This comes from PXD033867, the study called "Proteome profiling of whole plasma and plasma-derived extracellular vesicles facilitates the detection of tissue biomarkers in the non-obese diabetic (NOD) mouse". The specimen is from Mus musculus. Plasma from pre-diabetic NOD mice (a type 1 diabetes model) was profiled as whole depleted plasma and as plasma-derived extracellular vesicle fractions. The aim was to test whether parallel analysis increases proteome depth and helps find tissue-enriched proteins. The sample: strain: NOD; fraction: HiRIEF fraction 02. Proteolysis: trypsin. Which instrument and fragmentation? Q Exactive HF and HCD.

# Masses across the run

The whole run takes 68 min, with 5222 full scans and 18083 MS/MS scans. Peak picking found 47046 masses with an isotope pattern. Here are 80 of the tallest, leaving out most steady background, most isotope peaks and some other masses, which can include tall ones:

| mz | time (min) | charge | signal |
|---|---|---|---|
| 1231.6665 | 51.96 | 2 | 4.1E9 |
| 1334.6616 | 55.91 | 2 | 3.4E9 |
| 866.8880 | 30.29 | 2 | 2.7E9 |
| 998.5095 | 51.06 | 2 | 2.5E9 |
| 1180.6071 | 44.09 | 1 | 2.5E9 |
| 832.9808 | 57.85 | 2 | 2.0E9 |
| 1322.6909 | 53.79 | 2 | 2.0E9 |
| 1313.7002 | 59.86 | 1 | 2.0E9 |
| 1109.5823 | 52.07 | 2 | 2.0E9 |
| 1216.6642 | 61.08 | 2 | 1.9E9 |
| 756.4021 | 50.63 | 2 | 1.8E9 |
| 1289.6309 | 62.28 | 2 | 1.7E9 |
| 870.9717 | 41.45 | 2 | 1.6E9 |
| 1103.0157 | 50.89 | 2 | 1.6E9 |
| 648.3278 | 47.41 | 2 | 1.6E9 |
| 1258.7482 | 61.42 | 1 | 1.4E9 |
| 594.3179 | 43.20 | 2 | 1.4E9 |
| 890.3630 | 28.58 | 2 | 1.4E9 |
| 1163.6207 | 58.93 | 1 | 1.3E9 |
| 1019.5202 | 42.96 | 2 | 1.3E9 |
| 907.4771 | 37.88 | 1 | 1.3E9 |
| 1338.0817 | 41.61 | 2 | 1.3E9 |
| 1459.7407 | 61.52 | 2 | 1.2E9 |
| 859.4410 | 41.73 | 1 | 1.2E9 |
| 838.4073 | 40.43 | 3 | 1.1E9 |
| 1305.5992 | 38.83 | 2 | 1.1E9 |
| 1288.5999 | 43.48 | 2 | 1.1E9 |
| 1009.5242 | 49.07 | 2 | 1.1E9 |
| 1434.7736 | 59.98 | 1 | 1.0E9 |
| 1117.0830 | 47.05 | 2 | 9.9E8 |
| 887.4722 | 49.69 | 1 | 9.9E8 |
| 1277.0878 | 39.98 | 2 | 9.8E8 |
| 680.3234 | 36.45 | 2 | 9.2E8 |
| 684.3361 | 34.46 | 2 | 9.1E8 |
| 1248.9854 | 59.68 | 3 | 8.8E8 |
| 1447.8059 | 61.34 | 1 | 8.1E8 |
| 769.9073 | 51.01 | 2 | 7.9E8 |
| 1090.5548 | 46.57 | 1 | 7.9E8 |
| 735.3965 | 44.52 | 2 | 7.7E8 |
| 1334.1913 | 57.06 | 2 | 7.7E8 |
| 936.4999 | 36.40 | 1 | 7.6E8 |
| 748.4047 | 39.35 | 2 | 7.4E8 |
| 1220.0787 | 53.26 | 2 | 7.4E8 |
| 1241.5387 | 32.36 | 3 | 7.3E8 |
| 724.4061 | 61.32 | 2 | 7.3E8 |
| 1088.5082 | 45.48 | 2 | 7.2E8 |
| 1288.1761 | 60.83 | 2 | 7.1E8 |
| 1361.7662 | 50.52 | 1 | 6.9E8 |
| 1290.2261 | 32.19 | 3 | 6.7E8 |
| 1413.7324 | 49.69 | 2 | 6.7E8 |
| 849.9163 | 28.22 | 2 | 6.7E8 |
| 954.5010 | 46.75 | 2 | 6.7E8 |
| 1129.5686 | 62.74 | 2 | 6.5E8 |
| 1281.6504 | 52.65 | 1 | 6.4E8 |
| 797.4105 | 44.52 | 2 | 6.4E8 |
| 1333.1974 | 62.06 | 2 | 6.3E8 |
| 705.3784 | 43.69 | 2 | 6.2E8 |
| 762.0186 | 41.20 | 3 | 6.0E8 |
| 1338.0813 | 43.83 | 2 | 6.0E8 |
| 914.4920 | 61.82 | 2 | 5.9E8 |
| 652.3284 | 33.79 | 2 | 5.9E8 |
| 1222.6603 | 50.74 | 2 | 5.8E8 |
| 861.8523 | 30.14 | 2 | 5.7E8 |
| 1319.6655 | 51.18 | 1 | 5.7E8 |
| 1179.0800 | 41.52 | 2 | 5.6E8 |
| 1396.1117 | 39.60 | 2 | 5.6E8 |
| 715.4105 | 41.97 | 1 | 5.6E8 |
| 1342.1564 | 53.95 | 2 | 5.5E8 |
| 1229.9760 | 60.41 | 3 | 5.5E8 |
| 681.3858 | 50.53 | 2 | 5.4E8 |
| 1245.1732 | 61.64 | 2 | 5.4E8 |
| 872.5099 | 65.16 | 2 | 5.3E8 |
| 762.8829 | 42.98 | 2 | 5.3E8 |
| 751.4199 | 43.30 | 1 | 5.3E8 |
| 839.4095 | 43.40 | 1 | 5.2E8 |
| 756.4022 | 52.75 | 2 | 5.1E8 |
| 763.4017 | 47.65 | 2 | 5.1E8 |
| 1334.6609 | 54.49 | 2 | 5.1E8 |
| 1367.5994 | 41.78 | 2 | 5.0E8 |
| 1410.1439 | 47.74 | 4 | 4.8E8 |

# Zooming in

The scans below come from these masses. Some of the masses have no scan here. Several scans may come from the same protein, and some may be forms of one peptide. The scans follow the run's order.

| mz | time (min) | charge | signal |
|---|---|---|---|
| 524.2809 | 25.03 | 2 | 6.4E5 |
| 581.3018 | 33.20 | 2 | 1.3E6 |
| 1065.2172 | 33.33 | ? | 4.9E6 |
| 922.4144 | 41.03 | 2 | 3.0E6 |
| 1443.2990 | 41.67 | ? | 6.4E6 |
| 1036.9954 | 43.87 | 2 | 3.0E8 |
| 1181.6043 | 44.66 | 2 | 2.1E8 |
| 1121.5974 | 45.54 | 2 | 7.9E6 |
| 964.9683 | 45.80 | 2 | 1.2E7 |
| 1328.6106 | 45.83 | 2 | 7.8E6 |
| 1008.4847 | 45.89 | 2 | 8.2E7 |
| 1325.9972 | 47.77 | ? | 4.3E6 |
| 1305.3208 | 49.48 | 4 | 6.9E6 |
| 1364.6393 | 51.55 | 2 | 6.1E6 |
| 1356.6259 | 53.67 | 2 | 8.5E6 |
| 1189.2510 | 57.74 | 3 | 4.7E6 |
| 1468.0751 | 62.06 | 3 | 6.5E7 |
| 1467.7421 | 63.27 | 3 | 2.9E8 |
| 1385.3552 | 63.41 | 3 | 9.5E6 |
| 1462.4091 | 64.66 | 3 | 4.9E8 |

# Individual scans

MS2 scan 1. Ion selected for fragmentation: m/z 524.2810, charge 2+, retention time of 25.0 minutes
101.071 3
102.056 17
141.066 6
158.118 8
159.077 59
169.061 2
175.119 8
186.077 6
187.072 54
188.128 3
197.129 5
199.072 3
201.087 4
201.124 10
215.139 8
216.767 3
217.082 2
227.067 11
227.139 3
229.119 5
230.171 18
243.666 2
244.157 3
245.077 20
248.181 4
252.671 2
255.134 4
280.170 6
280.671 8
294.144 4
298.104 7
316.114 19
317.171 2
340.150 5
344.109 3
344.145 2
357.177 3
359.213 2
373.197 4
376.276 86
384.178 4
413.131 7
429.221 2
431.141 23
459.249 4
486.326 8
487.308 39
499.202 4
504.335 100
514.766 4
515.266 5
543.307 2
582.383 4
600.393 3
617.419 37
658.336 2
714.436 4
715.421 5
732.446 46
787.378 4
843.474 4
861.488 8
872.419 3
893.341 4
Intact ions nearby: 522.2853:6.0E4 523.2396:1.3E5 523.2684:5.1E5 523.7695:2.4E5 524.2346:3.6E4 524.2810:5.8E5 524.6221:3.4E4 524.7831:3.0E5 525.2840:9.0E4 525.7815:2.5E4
Labelled peaks:
  376.276 y1
  504.335 y2
  617.419 y3
  732.446 y4
  861.488 y5
  187.072 b2
  316.114 b3
  431.141 b4
  486.326 y2-H2O
  487.308 y2-NH3
  600.393 y3-NH3
  714.436 y4-H2O
  715.421 y4-NH3
  843.474 y5-H2O
  169.061 b2-H2O
  298.104 b3-H2O
  413.131 b4-H2O
  159.077 a2
  201.087 internal AE
  201.124 internal DL-CO
  217.082 internal ED-CO
  227.067 internal ED-H2O
  229.119 internal DL
  245.077 internal ED
  357.177 internal DLQ
  101.071 immonium Q
  102.056 immonium E
  230.171 intact tag
Best candidate: DAEDLQK(+229.16) [0.99]

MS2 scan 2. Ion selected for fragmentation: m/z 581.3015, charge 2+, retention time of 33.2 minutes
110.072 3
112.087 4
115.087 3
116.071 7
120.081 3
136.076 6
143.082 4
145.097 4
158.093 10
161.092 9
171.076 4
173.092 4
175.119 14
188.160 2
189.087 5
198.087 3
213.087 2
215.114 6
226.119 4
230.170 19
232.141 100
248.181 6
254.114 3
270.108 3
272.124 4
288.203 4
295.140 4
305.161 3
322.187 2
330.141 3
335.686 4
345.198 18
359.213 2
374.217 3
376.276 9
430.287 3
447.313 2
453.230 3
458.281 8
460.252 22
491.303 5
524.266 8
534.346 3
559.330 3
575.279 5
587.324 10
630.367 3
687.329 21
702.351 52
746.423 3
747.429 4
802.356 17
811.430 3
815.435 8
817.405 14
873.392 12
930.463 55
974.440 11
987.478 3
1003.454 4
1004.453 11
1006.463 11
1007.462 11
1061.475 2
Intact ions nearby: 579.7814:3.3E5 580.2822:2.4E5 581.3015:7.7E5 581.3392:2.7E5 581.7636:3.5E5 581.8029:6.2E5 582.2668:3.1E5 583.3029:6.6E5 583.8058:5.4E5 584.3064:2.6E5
Labelled peaks:
  175.119 y1
  232.141 y2
  460.252 y4
  575.279 y5
  817.405 y7
  345.198 b1
  458.281 b2
  587.324 b3
  702.351 b4
  815.435 b5
  930.463 b6
  987.478 b7
  158.093 y1-NH3
  215.114 y2-NH3
  330.141 y3-NH3
  430.287 a2
  559.330 a3
  112.087 immonium R-NH3
  230.170 intact tag
Best candidate: (+229.16)-DIEDLDGR [0.99]

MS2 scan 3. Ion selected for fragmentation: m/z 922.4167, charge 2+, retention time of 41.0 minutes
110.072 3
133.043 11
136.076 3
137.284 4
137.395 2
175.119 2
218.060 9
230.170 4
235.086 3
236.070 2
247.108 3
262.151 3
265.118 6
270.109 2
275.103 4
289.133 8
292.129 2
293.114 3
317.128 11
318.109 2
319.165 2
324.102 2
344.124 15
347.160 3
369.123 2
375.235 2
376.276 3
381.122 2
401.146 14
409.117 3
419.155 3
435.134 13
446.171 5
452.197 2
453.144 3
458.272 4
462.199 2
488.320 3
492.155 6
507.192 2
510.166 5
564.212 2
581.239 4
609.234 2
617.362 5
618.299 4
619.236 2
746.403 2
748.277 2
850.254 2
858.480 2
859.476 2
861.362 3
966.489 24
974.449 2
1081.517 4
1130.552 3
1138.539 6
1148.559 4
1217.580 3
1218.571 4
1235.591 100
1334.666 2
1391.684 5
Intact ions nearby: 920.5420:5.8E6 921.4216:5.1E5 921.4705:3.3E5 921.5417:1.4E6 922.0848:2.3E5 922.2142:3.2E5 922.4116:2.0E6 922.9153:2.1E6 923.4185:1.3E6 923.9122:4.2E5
Labelled peaks:
  262.151 y2
  375.235 y3
  488.320 y4
  617.362 y5
  746.403 y6
  966.489 y8
  1081.517 y9
  1138.539 y10
  1235.591 y11
  618.299 y11²⁺
  1334.666 y12
  1391.684 y13
  293.114 b2
  453.144 b3
  510.166 b4
  609.234 b5
  1217.580 y11-H2O
  1218.571 y11-NH3
  275.103 b2-H2O
  435.134 b3-H2O
  492.155 b4-H2O
  265.118 a2
  581.239 a5
  218.060 internal C(+57.02)G
  270.109 internal PGD
  317.128 internal C(+57.02)GV
  324.102 internal YC(+57.02)
  381.122 internal YC(+57.02)G
  619.236 internal PGDGYE
  133.043 immonium C(cam)
  136.076 immonium Y
Best candidate: EYC(+57.02)GVPGDGYEELIRS [0.99]

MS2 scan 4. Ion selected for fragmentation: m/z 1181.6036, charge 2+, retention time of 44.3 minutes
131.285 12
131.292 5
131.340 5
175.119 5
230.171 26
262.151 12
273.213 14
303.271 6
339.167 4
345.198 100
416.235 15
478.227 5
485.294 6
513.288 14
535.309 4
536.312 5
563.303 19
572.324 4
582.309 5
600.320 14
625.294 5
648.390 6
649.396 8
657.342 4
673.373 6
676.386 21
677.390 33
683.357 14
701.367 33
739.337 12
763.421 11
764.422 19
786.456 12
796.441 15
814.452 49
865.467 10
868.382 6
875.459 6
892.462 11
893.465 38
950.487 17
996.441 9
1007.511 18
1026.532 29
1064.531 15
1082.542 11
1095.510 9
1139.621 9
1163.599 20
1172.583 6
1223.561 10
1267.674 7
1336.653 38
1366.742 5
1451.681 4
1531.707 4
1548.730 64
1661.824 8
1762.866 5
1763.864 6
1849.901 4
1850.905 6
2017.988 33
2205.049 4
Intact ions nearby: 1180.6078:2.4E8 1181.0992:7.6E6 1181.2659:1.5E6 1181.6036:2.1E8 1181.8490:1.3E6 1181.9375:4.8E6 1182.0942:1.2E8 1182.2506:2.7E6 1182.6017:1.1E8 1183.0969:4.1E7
Labelled peaks:
  175.119 y1
  262.151 y2
  478.227 y4
  625.294 y5
  739.337 y6
  868.382 y7
  996.441 y8
  1095.510 y9
  1223.561 y10
  1336.653 y11
  1451.681 y12
  1548.730 y13
  1661.824 y14
  1762.866 y15
  1849.901 y16
  2017.988 y18
  345.198 b1
  513.288 b3
  600.320 b4
  701.367 b5
  814.452 b6
  1026.532 b8
  1139.621 b9
  1267.674 b10
  1366.742 b11
  1531.707 y13-NH3
  582.309 b4-H2O
  683.357 b5-H2O
  796.441 b6-H2O
  485.294 a3
  572.324 a4
  673.373 a5
  786.456 a6
  1172.583 prec-H2O²⁺
  230.171 intact tag
  1763.864 y15 13C
  1850.905 y16 13C
Best candidate: (+229.16)-DPASTLPDIQVQENFSESR [0.90]

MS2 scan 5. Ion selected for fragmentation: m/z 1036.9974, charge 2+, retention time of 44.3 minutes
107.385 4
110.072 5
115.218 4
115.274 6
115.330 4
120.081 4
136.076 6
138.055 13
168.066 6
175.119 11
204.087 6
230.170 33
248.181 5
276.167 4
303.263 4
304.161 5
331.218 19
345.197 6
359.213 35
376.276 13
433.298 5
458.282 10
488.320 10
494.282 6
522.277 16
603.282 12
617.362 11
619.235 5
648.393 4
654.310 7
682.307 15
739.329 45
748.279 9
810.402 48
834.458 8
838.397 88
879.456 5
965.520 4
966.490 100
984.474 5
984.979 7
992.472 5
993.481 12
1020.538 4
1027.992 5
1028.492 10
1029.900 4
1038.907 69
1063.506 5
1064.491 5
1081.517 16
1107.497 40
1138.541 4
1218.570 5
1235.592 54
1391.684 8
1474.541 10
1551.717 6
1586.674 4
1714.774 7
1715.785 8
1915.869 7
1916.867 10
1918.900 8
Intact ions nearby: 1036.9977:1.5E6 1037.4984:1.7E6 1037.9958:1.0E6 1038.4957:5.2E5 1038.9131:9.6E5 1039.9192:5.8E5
Compared with scan 3, the neutral mass is about 229.16 Da heavier. The peaks in common include that scan's y4, y5, y8, y9, y10, y11 and y13. Moved by the same mass: scan 3's b2 to 522.277, b3 to 682.307, b4 to 739.329, b5 to 838.397.
Labelled peaks:
  488.320 y4
  617.362 y5
  966.490 y8
  1081.517 y9
  1138.541 y10
  1235.592 y11
  1391.684 y13
  1551.717 y14
  1714.774 y15
  359.213 b1
  522.277 b2
  682.307 b3
  739.329 b4
  838.397 b5
  992.472 b7
  1107.497 b8
  984.474 b15²⁺
  1063.506 y9-H2O
  1064.491 y9-NH3
  1218.570 y11-NH3
  331.218 a1
  494.282 a2
  654.310 a3
  810.402 a5
  1027.992 prec-H2O²⁺
  619.235 internal PGDGYE
  136.076 immonium Y
  230.170 intact tag
  984.979 b15²⁺ 13C
  1028.492 prec-H2O²⁺ 13C
  1715.785 y15 13C
Best candidate: (+229.16)-EYC(+57.02)GVPGDGYEELIRS [0.99]

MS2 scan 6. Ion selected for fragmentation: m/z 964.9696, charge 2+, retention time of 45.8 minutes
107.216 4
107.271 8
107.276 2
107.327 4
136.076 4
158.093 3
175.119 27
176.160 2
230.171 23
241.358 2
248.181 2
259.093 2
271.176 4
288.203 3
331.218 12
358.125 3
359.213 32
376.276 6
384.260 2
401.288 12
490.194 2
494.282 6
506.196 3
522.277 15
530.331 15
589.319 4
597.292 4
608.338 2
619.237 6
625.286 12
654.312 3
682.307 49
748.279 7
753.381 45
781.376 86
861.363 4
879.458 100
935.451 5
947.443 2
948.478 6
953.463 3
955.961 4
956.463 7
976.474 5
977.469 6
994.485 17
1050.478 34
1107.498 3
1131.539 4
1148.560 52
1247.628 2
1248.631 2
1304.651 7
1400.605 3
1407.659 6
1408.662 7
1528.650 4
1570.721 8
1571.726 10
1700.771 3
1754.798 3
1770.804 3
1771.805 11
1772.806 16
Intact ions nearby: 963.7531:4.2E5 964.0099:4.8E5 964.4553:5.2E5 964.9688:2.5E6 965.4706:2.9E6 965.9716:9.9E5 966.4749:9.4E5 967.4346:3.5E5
Against scan 5, the neutral mass is about 144.06 Da lighter. Shared peaks include scan 5's b1 and b2. Moved by the same mass: scan 5's y10 to 994.485 (y8 here), y13 to 1247.628 (y11 here), y14 to 1407.659 (y13 here), y15 to 1570.721 (y14 here).
Labelled peaks:
  175.119 y1
  288.203 y2
  401.288 y3
  530.331 y4
  879.458 y7
  994.485 y8
  1148.560 y10
  1247.628 y11
  1304.651 y12
  1407.659 y13
  1570.721 y14
  359.213 b1
  522.277 b2
  625.286 b3
  682.307 b4
  781.376 b5
  935.451 b7
  1050.478 b8
  1107.498 b9
  1528.650 b12
  158.093 y1-NH3
  271.176 y2-NH3
  384.260 y3-NH3
  976.474 y8-H2O
  1131.539 y10-NH3
  331.218 a1
  494.282 a2
  597.292 a3
  654.312 a4
  753.381 a5
  955.961 prec-H2O²⁺
  956.463 prec-NH3²⁺
  259.093 internal EE
  490.194 internal PGDGY
  619.237 internal PGDGYE
  136.076 immonium Y
  230.171 intact tag
  1248.631 y11 13C
  1408.662 y13 13C
  1571.726 y14 13C
Best candidate: (+229.16)-EYCGVPGDGYEELIR [0.99]

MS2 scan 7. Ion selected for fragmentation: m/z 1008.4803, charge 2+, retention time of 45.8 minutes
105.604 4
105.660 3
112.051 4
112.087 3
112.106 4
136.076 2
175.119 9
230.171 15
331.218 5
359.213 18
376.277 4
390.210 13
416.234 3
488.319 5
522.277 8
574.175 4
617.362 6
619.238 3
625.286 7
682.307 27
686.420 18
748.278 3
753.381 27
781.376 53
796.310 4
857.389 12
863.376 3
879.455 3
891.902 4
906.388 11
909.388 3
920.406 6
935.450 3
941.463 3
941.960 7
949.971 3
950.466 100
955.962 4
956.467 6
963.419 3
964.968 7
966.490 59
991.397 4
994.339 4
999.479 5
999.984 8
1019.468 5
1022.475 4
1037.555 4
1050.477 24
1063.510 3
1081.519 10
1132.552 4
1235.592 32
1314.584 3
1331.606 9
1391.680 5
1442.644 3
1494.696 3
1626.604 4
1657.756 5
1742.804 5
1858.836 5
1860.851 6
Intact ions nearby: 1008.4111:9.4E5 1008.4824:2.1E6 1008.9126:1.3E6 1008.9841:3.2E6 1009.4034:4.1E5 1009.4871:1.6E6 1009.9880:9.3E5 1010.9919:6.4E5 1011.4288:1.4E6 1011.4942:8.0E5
Relative to scan 5, the neutral mass is about 57.03 Da lighter. Shared peaks include that scan's b1, b2, y4, y5, y8, y9, y11 and y13. Moved by the same mass: that scan's b3 to 625.286, b4 to 682.307, b5 to 781.376, b7 to 935.450, b8 to 1050.477.
Labelled peaks:
  488.319 y4
  617.362 y5
  966.490 y8
  1081.519 y9
  1235.592 y11
  1391.680 y13
  1494.696 y14
  1657.756 y15
  359.213 b1
  522.277 b2
  625.286 b3
  682.307 b4
  781.376 b5
  935.450 b7
  1050.477 b8
  955.962 b15²⁺
  1063.510 y9-H2O
  331.218 a1
  753.381 a5
  999.479 prec-H2O²⁺
  619.238 internal PGDGYE
  112.087 immonium R-NH3
  136.076 immonium Y
  230.171 intact tag
  956.467 b15²⁺ 13C
  999.984 prec-H2O²⁺ 13C
Best candidate: (+229.16)-EYCGVPGDGYEELIRS [0.99]

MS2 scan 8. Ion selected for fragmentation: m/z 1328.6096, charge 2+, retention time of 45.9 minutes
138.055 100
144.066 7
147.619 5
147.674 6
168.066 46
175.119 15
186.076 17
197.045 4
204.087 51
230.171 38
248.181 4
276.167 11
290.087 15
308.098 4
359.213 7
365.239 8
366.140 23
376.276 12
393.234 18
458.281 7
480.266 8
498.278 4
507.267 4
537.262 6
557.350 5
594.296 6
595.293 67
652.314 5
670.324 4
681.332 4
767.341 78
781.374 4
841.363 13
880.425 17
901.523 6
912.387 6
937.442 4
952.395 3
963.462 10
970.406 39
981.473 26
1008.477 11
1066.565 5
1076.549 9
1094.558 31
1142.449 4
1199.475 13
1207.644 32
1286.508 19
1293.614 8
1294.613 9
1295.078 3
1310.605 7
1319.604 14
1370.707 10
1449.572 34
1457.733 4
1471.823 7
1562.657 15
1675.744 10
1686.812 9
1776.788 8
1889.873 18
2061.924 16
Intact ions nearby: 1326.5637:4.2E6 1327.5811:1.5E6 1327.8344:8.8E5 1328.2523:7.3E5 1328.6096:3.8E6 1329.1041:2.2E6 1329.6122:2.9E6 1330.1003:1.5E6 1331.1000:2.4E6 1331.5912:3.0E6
Labelled peaks:
  175.119 y1
  507.267 y4
  594.296 y5
  681.332 y6
  841.363 y7
  970.406 y8
  1142.449 y10
  1199.475 y11
  1286.508 y12
  1449.572 y13
  1562.657 y14
  1675.744 y15
  1776.788 y16
  1889.873 y17
  2061.924 y19
  393.234 b1
  480.266 b2
  595.293 b3
  652.314 b4
  767.341 b5
  880.425 b6
  981.473 b7
  1094.558 b8
  1207.644 b9
  1370.707 b10
  1457.733 b11
  1686.812 b14
  952.395 y8-H2O
  963.462 b7-H2O
  1076.549 b8-H2O
  365.239 a1
  1066.565 a8
  1319.604 prec-H2O²⁺
  230.171 intact tag
Best candidate: (+229.16)-YSDGDLTLIYSGGDEC(+57.02)SSGFQR [0.99]

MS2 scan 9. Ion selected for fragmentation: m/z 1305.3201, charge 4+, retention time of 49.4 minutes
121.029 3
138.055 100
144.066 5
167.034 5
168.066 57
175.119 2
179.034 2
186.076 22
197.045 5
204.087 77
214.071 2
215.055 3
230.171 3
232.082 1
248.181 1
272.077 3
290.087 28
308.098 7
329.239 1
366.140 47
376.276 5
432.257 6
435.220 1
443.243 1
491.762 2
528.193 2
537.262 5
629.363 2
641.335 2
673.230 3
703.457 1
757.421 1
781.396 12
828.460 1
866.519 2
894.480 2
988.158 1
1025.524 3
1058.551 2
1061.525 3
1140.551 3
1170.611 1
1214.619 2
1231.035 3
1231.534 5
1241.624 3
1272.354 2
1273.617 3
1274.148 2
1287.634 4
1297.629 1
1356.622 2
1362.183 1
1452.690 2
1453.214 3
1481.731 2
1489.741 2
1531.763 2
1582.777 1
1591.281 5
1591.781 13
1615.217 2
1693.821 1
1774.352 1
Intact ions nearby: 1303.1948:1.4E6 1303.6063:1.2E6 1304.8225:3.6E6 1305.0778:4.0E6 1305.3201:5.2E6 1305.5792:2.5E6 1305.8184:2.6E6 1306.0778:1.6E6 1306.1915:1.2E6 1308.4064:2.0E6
Labelled peaks:
  175.119 y1
  432.257 y4
  781.396 y7
  894.480 y8
  1025.524 y9
  1140.551 y10
  1356.622 y12
  329.239 b1
  629.363 b3
  757.421 b4
  828.460 b5
  443.243 b6²⁺
  1452.690 y13-NH3
  138.055 ox HexNAc fragment
  144.066 ox HexNAc fragment
  168.066 ox HexNAc-2H2O
  186.076 ox HexNAc-H2O
  204.087 ox HexNAc
  366.140 ox HexHexNAc
  528.193 ox Hex2HexNAc
  1489.741 Y0²⁺
  1591.281 Y1²⁺
  230.171 intact tag
  1591.781 Y1²⁺ 13C
Best candidate: (+229.16)-VYHQAGYLNFSITDDMLPHDSGIR with an N-glycan of about 2239 Da, composition not settled, taking the precursor as the M+1 isotope peak [0.90]

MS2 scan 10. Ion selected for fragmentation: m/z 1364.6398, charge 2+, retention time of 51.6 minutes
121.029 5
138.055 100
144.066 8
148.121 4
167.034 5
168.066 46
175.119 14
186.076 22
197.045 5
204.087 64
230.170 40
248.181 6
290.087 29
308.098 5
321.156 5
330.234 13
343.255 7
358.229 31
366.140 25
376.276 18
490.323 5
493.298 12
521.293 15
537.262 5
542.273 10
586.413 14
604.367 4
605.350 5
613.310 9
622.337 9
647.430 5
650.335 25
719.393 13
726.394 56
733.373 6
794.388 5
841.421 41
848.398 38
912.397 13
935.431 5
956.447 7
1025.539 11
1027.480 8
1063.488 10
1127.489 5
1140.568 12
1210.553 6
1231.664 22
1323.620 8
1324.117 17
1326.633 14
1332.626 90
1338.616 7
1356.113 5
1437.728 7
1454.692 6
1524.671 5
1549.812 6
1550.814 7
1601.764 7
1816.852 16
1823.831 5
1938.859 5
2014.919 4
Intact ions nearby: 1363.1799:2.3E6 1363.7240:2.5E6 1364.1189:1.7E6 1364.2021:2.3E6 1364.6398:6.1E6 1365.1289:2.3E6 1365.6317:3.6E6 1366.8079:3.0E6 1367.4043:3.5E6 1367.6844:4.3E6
Labelled peaks:
  175.119 y1
  542.273 y4
  613.310 y5
  726.394 y6
  841.421 y7
  956.447 y8
  1027.480 y9
  1140.568 y10
  1326.633 y12
  1454.692 y13
  1601.764 y14
  1816.852 y16
  358.229 b1
  521.293 b2
  650.335 b3
  912.397 b5
  1127.489 b7
  321.156 y2-NH3
  2014.919 y18-CH4SO
  733.373 b4-CH4SO
  848.398 b5-CH4SO
  935.431 b6-CH4SO
  1063.488 b7-CH4SO
  1210.553 b8-CH4SO
  1338.616 b9-CH4SO
  1823.831 b14-CH4SO
  1938.859 b15-CH4SO
  330.234 a1
  493.298 a2
  622.337 a3
  1332.626 prec-CH4SO²⁺
  1356.113 prec-NH3²⁺
  230.170 intact tag
Best candidate: (+229.16)-QYEM(+15.99)DSQFQGELADDLAGFYR [0.90]

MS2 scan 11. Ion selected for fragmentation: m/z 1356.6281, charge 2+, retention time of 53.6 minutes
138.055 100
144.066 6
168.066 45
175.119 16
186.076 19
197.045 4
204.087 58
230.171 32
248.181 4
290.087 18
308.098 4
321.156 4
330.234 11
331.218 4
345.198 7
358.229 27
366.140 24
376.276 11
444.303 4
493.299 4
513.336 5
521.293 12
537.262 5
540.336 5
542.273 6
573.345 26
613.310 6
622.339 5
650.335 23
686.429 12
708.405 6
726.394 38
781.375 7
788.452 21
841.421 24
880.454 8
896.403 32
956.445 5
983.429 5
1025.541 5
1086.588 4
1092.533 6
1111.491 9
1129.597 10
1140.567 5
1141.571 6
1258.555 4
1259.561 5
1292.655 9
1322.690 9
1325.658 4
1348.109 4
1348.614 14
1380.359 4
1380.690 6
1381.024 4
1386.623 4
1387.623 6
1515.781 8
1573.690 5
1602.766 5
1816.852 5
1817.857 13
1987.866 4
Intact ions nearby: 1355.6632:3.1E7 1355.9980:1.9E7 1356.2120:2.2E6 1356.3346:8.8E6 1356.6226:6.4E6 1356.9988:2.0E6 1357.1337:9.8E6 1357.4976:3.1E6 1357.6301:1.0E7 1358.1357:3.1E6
Relative to scan 10, the neutral mass is about 16.02 Da lighter. Recurring here: that scan's y1, y4, y5, y6, y7, y8, y10 and y16. Moved by the same mass: that scan's b7 to 1111.491.
Labelled peaks:
  175.119 y1
  542.273 y4
  613.310 y5
  726.394 y6
  841.421 y7
  956.445 y8
  1140.567 y10
  1816.852 y16
  358.229 b1
  521.293 b2
  650.335 b3
  781.375 b4
  896.403 b5
  983.429 b6
  1111.491 b7
  1258.555 b8
  1386.623 b9
  321.156 y2-NH3
  330.234 a1
  493.299 a2
  622.339 a3
  1348.109 prec-NH3²⁺
  230.171 intact tag
  1141.571 y10 13C
  1259.561 b8 13C
  1387.623 b9 13C
Best candidate: (+229.16)-QYEMDSQFQGELADDLAGFYR [0.99]

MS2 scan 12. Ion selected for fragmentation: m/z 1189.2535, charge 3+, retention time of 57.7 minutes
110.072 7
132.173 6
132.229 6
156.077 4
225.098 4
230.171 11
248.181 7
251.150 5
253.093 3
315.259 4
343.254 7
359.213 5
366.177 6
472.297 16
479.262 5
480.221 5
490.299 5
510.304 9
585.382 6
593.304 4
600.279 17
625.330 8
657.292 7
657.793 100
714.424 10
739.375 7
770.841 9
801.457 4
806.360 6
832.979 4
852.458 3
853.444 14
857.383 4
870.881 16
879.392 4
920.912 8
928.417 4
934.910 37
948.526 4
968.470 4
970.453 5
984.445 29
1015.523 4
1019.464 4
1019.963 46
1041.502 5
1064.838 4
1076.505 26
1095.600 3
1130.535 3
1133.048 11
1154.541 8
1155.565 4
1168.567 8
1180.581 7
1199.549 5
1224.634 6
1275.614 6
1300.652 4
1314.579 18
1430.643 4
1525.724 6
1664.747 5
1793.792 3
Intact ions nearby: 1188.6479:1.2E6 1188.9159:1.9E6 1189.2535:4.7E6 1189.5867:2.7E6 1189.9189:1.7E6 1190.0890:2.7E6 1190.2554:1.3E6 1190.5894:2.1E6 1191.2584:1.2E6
Labelled peaks:
  853.444 y15²⁺
  359.213 b1
  110.072 immonium H
  230.171 intact tag
Best candidate: (+229.16)-EEGEK(+229.16)PDFC(+57.02)NGHSPAVTVTFVC(+57.02)PSERR as its M+2 isotope [0.30]; else (+229.16)-EEGEK(+229.16)PDFC(+57.02)N(+0.98)GHSPAVTVTFVC(+57.02)PSERR as its M+1 isotope [0.30]
The extra dalton could be deamidation or an isotope peak.

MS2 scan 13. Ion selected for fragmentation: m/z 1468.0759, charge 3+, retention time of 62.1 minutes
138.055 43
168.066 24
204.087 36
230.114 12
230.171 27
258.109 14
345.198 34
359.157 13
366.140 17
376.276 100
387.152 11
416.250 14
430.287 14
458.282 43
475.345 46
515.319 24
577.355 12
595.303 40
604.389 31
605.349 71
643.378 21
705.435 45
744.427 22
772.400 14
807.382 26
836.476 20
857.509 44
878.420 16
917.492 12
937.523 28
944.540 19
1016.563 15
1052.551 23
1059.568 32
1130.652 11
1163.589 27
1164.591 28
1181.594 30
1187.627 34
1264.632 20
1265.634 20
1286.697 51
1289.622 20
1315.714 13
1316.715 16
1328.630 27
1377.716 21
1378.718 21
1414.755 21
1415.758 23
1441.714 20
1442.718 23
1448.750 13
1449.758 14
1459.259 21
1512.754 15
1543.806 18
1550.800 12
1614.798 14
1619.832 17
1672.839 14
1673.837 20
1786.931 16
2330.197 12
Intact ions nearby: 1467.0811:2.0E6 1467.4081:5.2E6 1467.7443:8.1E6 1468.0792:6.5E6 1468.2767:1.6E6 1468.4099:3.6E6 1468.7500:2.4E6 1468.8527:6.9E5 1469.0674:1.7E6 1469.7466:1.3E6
Labelled peaks:
  376.276 y1
  475.345 y2
  604.389 y3
  705.435 y4
  836.476 y5
  937.523 y6
  1052.551 y7
  1181.594 y8
  1328.630 y9
  1441.714 y10
  1512.754 y11
  416.250 b1
  515.319 b2
  643.378 b3
  744.427 b4
  857.509 b5
  944.540 b6
  1059.568 b7
  1187.627 b8
  1286.697 b9
  1414.755 b10
  1543.806 b11
  1672.839 b12
  1163.589 y8-H2O
  1264.632 y9-CH4SO
  1377.716 y10-CH4SO
  1448.750 y11-CH4SO
  230.114 internal QT
  258.109 internal QE
  359.157 internal TQE
  387.152 internal QEE
  230.171 intact tag
  1164.591 y8-H2O 13C
  1265.634 y9-CH4SO 13C
  1378.718 y10-CH4SO 13C
  1415.758 b10 13C
  1442.718 y10 13C
  1449.758 y11-CH4SO 13C
  1673.837 b12 13C
Best candidate: (+229.16)-WVQTLSDQVQEELQSSQVTQELTALM(+15.99)EDTMTEVK(+229.16) as its M+3 isotope [0.95]

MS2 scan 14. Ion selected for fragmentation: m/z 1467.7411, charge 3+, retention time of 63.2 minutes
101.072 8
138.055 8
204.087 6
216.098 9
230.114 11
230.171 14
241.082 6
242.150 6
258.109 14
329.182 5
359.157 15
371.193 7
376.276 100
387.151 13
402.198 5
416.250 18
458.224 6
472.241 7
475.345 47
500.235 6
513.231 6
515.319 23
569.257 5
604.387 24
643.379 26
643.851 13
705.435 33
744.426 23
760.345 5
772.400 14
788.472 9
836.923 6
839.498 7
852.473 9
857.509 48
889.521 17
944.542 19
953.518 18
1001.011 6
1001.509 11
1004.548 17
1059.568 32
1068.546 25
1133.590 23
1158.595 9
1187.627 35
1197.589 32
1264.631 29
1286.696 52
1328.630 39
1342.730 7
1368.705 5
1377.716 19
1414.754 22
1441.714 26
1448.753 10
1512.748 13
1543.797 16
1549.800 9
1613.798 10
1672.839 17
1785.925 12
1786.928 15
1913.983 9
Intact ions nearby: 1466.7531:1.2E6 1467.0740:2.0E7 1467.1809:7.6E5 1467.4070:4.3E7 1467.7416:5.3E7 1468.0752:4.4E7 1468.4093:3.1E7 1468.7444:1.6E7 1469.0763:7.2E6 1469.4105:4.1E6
Labelled peaks:
  376.276 y1
  475.345 y2
  604.387 y3
  705.435 y4
  852.473 y5
  953.518 y6
  1068.546 y7
  1197.589 y8
  1328.630 y9
  1441.714 y10
  1512.748 y11
  1613.798 y12
  416.250 b1
  515.319 b2
  643.379 b3
  744.426 b4
  857.509 b5
  944.542 b6
  1059.568 b7
  1187.627 b8
  1286.696 b9
  1414.754 b10
  1543.797 b11
  1672.839 b12
  1785.925 b13
  1913.983 b14
  788.472 y5-CH4SO
  889.521 y6-CH4SO
  1004.548 y7-CH4SO
  1133.590 y8-CH4SO
  1264.631 y9-CH4SO
  1377.716 y10-CH4SO
  1448.753 y11-CH4SO
  1549.800 y12-CH4SO
  839.498 b5-H2O
  216.098 internal QS
  230.114 internal QT
  242.150 internal LQ
  258.109 internal QE
  329.182 internal VQT
  359.157 internal TQE
  371.193 internal ELQ
  387.151 internal QEE
  402.198 internal SSQV
  458.224 internal ELQS
  472.241 internal TQEL
  500.235 internal QEEL
  101.072 immonium Q
  230.171 intact tag
  1786.928 b13 13C
Best candidate: (+229.16)-WVQTLSDQVQEELQSSQVTQELTALMEDTM(+15.99)TEVK(+229.16) as its M+2 isotope [0.95]

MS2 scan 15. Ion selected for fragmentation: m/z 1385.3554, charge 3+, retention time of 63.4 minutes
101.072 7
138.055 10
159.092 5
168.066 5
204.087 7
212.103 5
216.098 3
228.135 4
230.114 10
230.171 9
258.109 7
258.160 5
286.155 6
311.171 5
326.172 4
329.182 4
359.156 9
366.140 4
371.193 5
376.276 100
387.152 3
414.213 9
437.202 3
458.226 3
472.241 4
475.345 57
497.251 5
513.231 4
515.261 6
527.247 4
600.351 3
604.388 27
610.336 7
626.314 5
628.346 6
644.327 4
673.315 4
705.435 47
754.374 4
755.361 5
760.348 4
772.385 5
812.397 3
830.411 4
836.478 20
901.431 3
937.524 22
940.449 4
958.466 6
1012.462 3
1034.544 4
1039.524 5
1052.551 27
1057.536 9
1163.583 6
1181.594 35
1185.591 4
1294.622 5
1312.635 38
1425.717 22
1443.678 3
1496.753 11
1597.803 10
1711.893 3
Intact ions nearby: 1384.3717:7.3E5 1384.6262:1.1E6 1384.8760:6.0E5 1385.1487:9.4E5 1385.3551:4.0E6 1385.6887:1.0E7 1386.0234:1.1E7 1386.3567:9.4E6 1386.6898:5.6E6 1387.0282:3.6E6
Labelled peaks:
  376.276 y1
  475.345 y2
  604.388 y3
  705.435 y4
  836.478 y5
  937.524 y6
  1052.551 y7
  1181.594 y8
  1312.635 y9
  1425.717 y10
  1496.753 y11
  1597.803 y12
  286.155 b2
  414.213 b3
  515.261 b4
  628.346 b5
  830.411 b7
  958.466 b8
  1057.536 b9
  1185.591 b10
  1443.678 b12
  1034.544 y7-H2O
  1163.583 y8-H2O
  1294.622 y9-H2O
  497.251 b4-H2O
  610.336 b5-H2O
  812.397 b7-H2O
  940.449 b8-H2O
  1039.524 b9-H2O
  258.160 a2
  600.351 a5
  212.103 internal QT-H2O
  216.098 internal QS
  228.135 internal VQ
  230.114 internal QT
  258.109 internal QE
  311.171 internal VQT-H2O
  329.182 internal VQT
  359.156 internal TQE
  371.193 internal ELQ
  387.152 internal QEE
  458.226 internal ELQS
  472.241 internal TQEL
  101.072 immonium Q
  159.092 immonium W
  230.171 intact tag
Best candidate: WVQTLSDQVQEELQSSQVTQELTALMEDTMTEVK(+229.16) [0.99]

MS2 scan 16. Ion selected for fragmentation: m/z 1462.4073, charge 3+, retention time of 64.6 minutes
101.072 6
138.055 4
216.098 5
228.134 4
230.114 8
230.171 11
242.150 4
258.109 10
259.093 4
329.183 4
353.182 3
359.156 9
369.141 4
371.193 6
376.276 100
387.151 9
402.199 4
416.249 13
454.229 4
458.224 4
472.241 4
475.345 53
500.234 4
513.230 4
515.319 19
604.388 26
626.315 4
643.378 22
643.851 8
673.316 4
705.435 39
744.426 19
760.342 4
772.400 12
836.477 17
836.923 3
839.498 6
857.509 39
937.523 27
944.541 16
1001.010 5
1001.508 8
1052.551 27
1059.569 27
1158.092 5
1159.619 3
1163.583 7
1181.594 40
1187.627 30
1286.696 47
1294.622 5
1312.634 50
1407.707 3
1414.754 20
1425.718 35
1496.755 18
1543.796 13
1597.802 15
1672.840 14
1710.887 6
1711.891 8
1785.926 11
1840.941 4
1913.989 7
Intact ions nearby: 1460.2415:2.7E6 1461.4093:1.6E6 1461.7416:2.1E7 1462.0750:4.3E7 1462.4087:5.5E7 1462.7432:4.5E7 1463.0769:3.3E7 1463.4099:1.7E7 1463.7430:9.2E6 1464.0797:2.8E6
Labelled peaks:
  376.276 y1
  475.345 y2
  604.388 y3
  705.435 y4
  836.477 y5
  937.523 y6
  1052.551 y7
  1181.594 y8
  1312.634 y9
  1425.718 y10
  1496.755 y11
  1597.802 y12
  1710.887 y13
  416.249 b1
  515.319 b2
  643.378 b3
  744.426 b4
  857.509 b5
  944.541 b6
  1059.569 b7
  1187.627 b8
  1286.696 b9
  1414.754 b10
  1543.796 b11
  1672.840 b12
  1785.926 b13
  1913.989 b14
  1163.583 y8-H2O
  1294.622 y9-H2O
  1407.707 y10-H2O
  839.498 b5-H2O
  216.098 internal QS
  228.134 internal VQ
  230.114 internal QT
  242.150 internal LQ
  258.109 internal QE
  259.093 internal EE
  329.183 internal VQT
  353.182 internal ELQ-H2O
  359.156 internal TQE
  369.141 internal QEE-H2O
  371.193 internal ELQ
  387.151 internal QEE
  402.199 internal SSQV
  458.224 internal ELQS
  472.241 internal TQEL
  500.234 internal QEEL
  101.072 immonium Q
  230.171 intact tag
  1711.891 y13 13C
Best candidate: (+229.16)-WVQTLSDQVQEELQSSQVTQELTALMEDTMTEVK(+229.16) as its M+2 isotope [0.95]

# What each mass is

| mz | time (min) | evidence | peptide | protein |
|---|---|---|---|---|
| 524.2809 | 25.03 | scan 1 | DAEDLQK(+229.16) | Apoe |
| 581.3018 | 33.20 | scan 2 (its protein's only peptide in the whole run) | (+229.16)-DIEDLDGR | Cmah (rests on one peptide) |
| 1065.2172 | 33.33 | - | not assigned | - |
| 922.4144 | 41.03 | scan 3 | EYC(+57.02)GVPGDGYEELIRS | Ambp |
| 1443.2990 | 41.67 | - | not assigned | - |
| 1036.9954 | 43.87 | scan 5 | (+229.16)-EYC(+57.02)GVPGDGYEELIRS | Ambp |
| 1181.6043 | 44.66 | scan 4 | (+229.16)-DPASTLPDIQVQENFSESR | Ambp |
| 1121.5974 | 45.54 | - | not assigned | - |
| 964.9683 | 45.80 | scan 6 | (+229.16)-EYCGVPGDGYEELIR | Ambp |
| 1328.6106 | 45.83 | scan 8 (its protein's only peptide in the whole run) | (+229.16)-YSDGDLTLIYSGGDEC(+57.02)SSGFQR | Igf2r (rests on one peptide) |
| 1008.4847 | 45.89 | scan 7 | (+229.16)-EYCGVPGDGYEELIRS | Ambp |
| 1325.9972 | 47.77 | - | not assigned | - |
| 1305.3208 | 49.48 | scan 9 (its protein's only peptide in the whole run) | (+229.16)-VYHQAGYLNFSITDDMLPHDSGIR carrying about 2239 Da of N-glycan of unsettled composition, taking the precursor as the M+1 isotope peak | Lbp (rests on one peptide) |
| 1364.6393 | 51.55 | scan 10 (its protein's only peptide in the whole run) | (+229.16)-QYEM(+15.99)DSQFQGELADDLAGFYR | Anpep (rests on one peptide) |
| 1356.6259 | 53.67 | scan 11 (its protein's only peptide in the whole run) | (+229.16)-QYEMDSQFQGELADDLAGFYR | Anpep (rests on one peptide) |
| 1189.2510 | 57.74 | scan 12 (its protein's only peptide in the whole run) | (+229.16)-EEGEK(+229.16)PDFC(+57.02)NGHSPAVTVTFVC(+57.02)PSERR as its M+2 isotope (only a guess) | Igf2r, if the peptide is right (rests on one peptide) |
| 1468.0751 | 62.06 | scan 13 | (+229.16)-WVQTLSDQVQEELQSSQVTQELTALM(+15.99)EDTMTEVK(+229.16) as its M+3 isotope | Apoe |
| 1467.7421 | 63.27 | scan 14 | (+229.16)-WVQTLSDQVQEELQSSQVTQELTALMEDTM(+15.99)TEVK(+229.16) as its M+2 isotope | Apoe |
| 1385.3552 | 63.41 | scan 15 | WVQTLSDQVQEELQSSQVTQELTALMEDTMTEVK(+229.16) | Apoe |
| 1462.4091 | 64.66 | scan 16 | (+229.16)-WVQTLSDQVQEELQSSQVTQELTALMEDTMTEVK(+229.16) as its M+2 isotope | Apoe |

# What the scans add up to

- Scans 1, 13, 14, 15 and 16: 2 peptides of Apolipoprotein E (Apoe, P08226). These scans cover residues 49-82 and 161-167 of its 311 residues.
- Scans 3, 4, 5, 6 and 7: 3 peptides of Protein AMBP (Ambp, Q07456). These scans cover residues 20-38 and 334-349 of its 349 residues.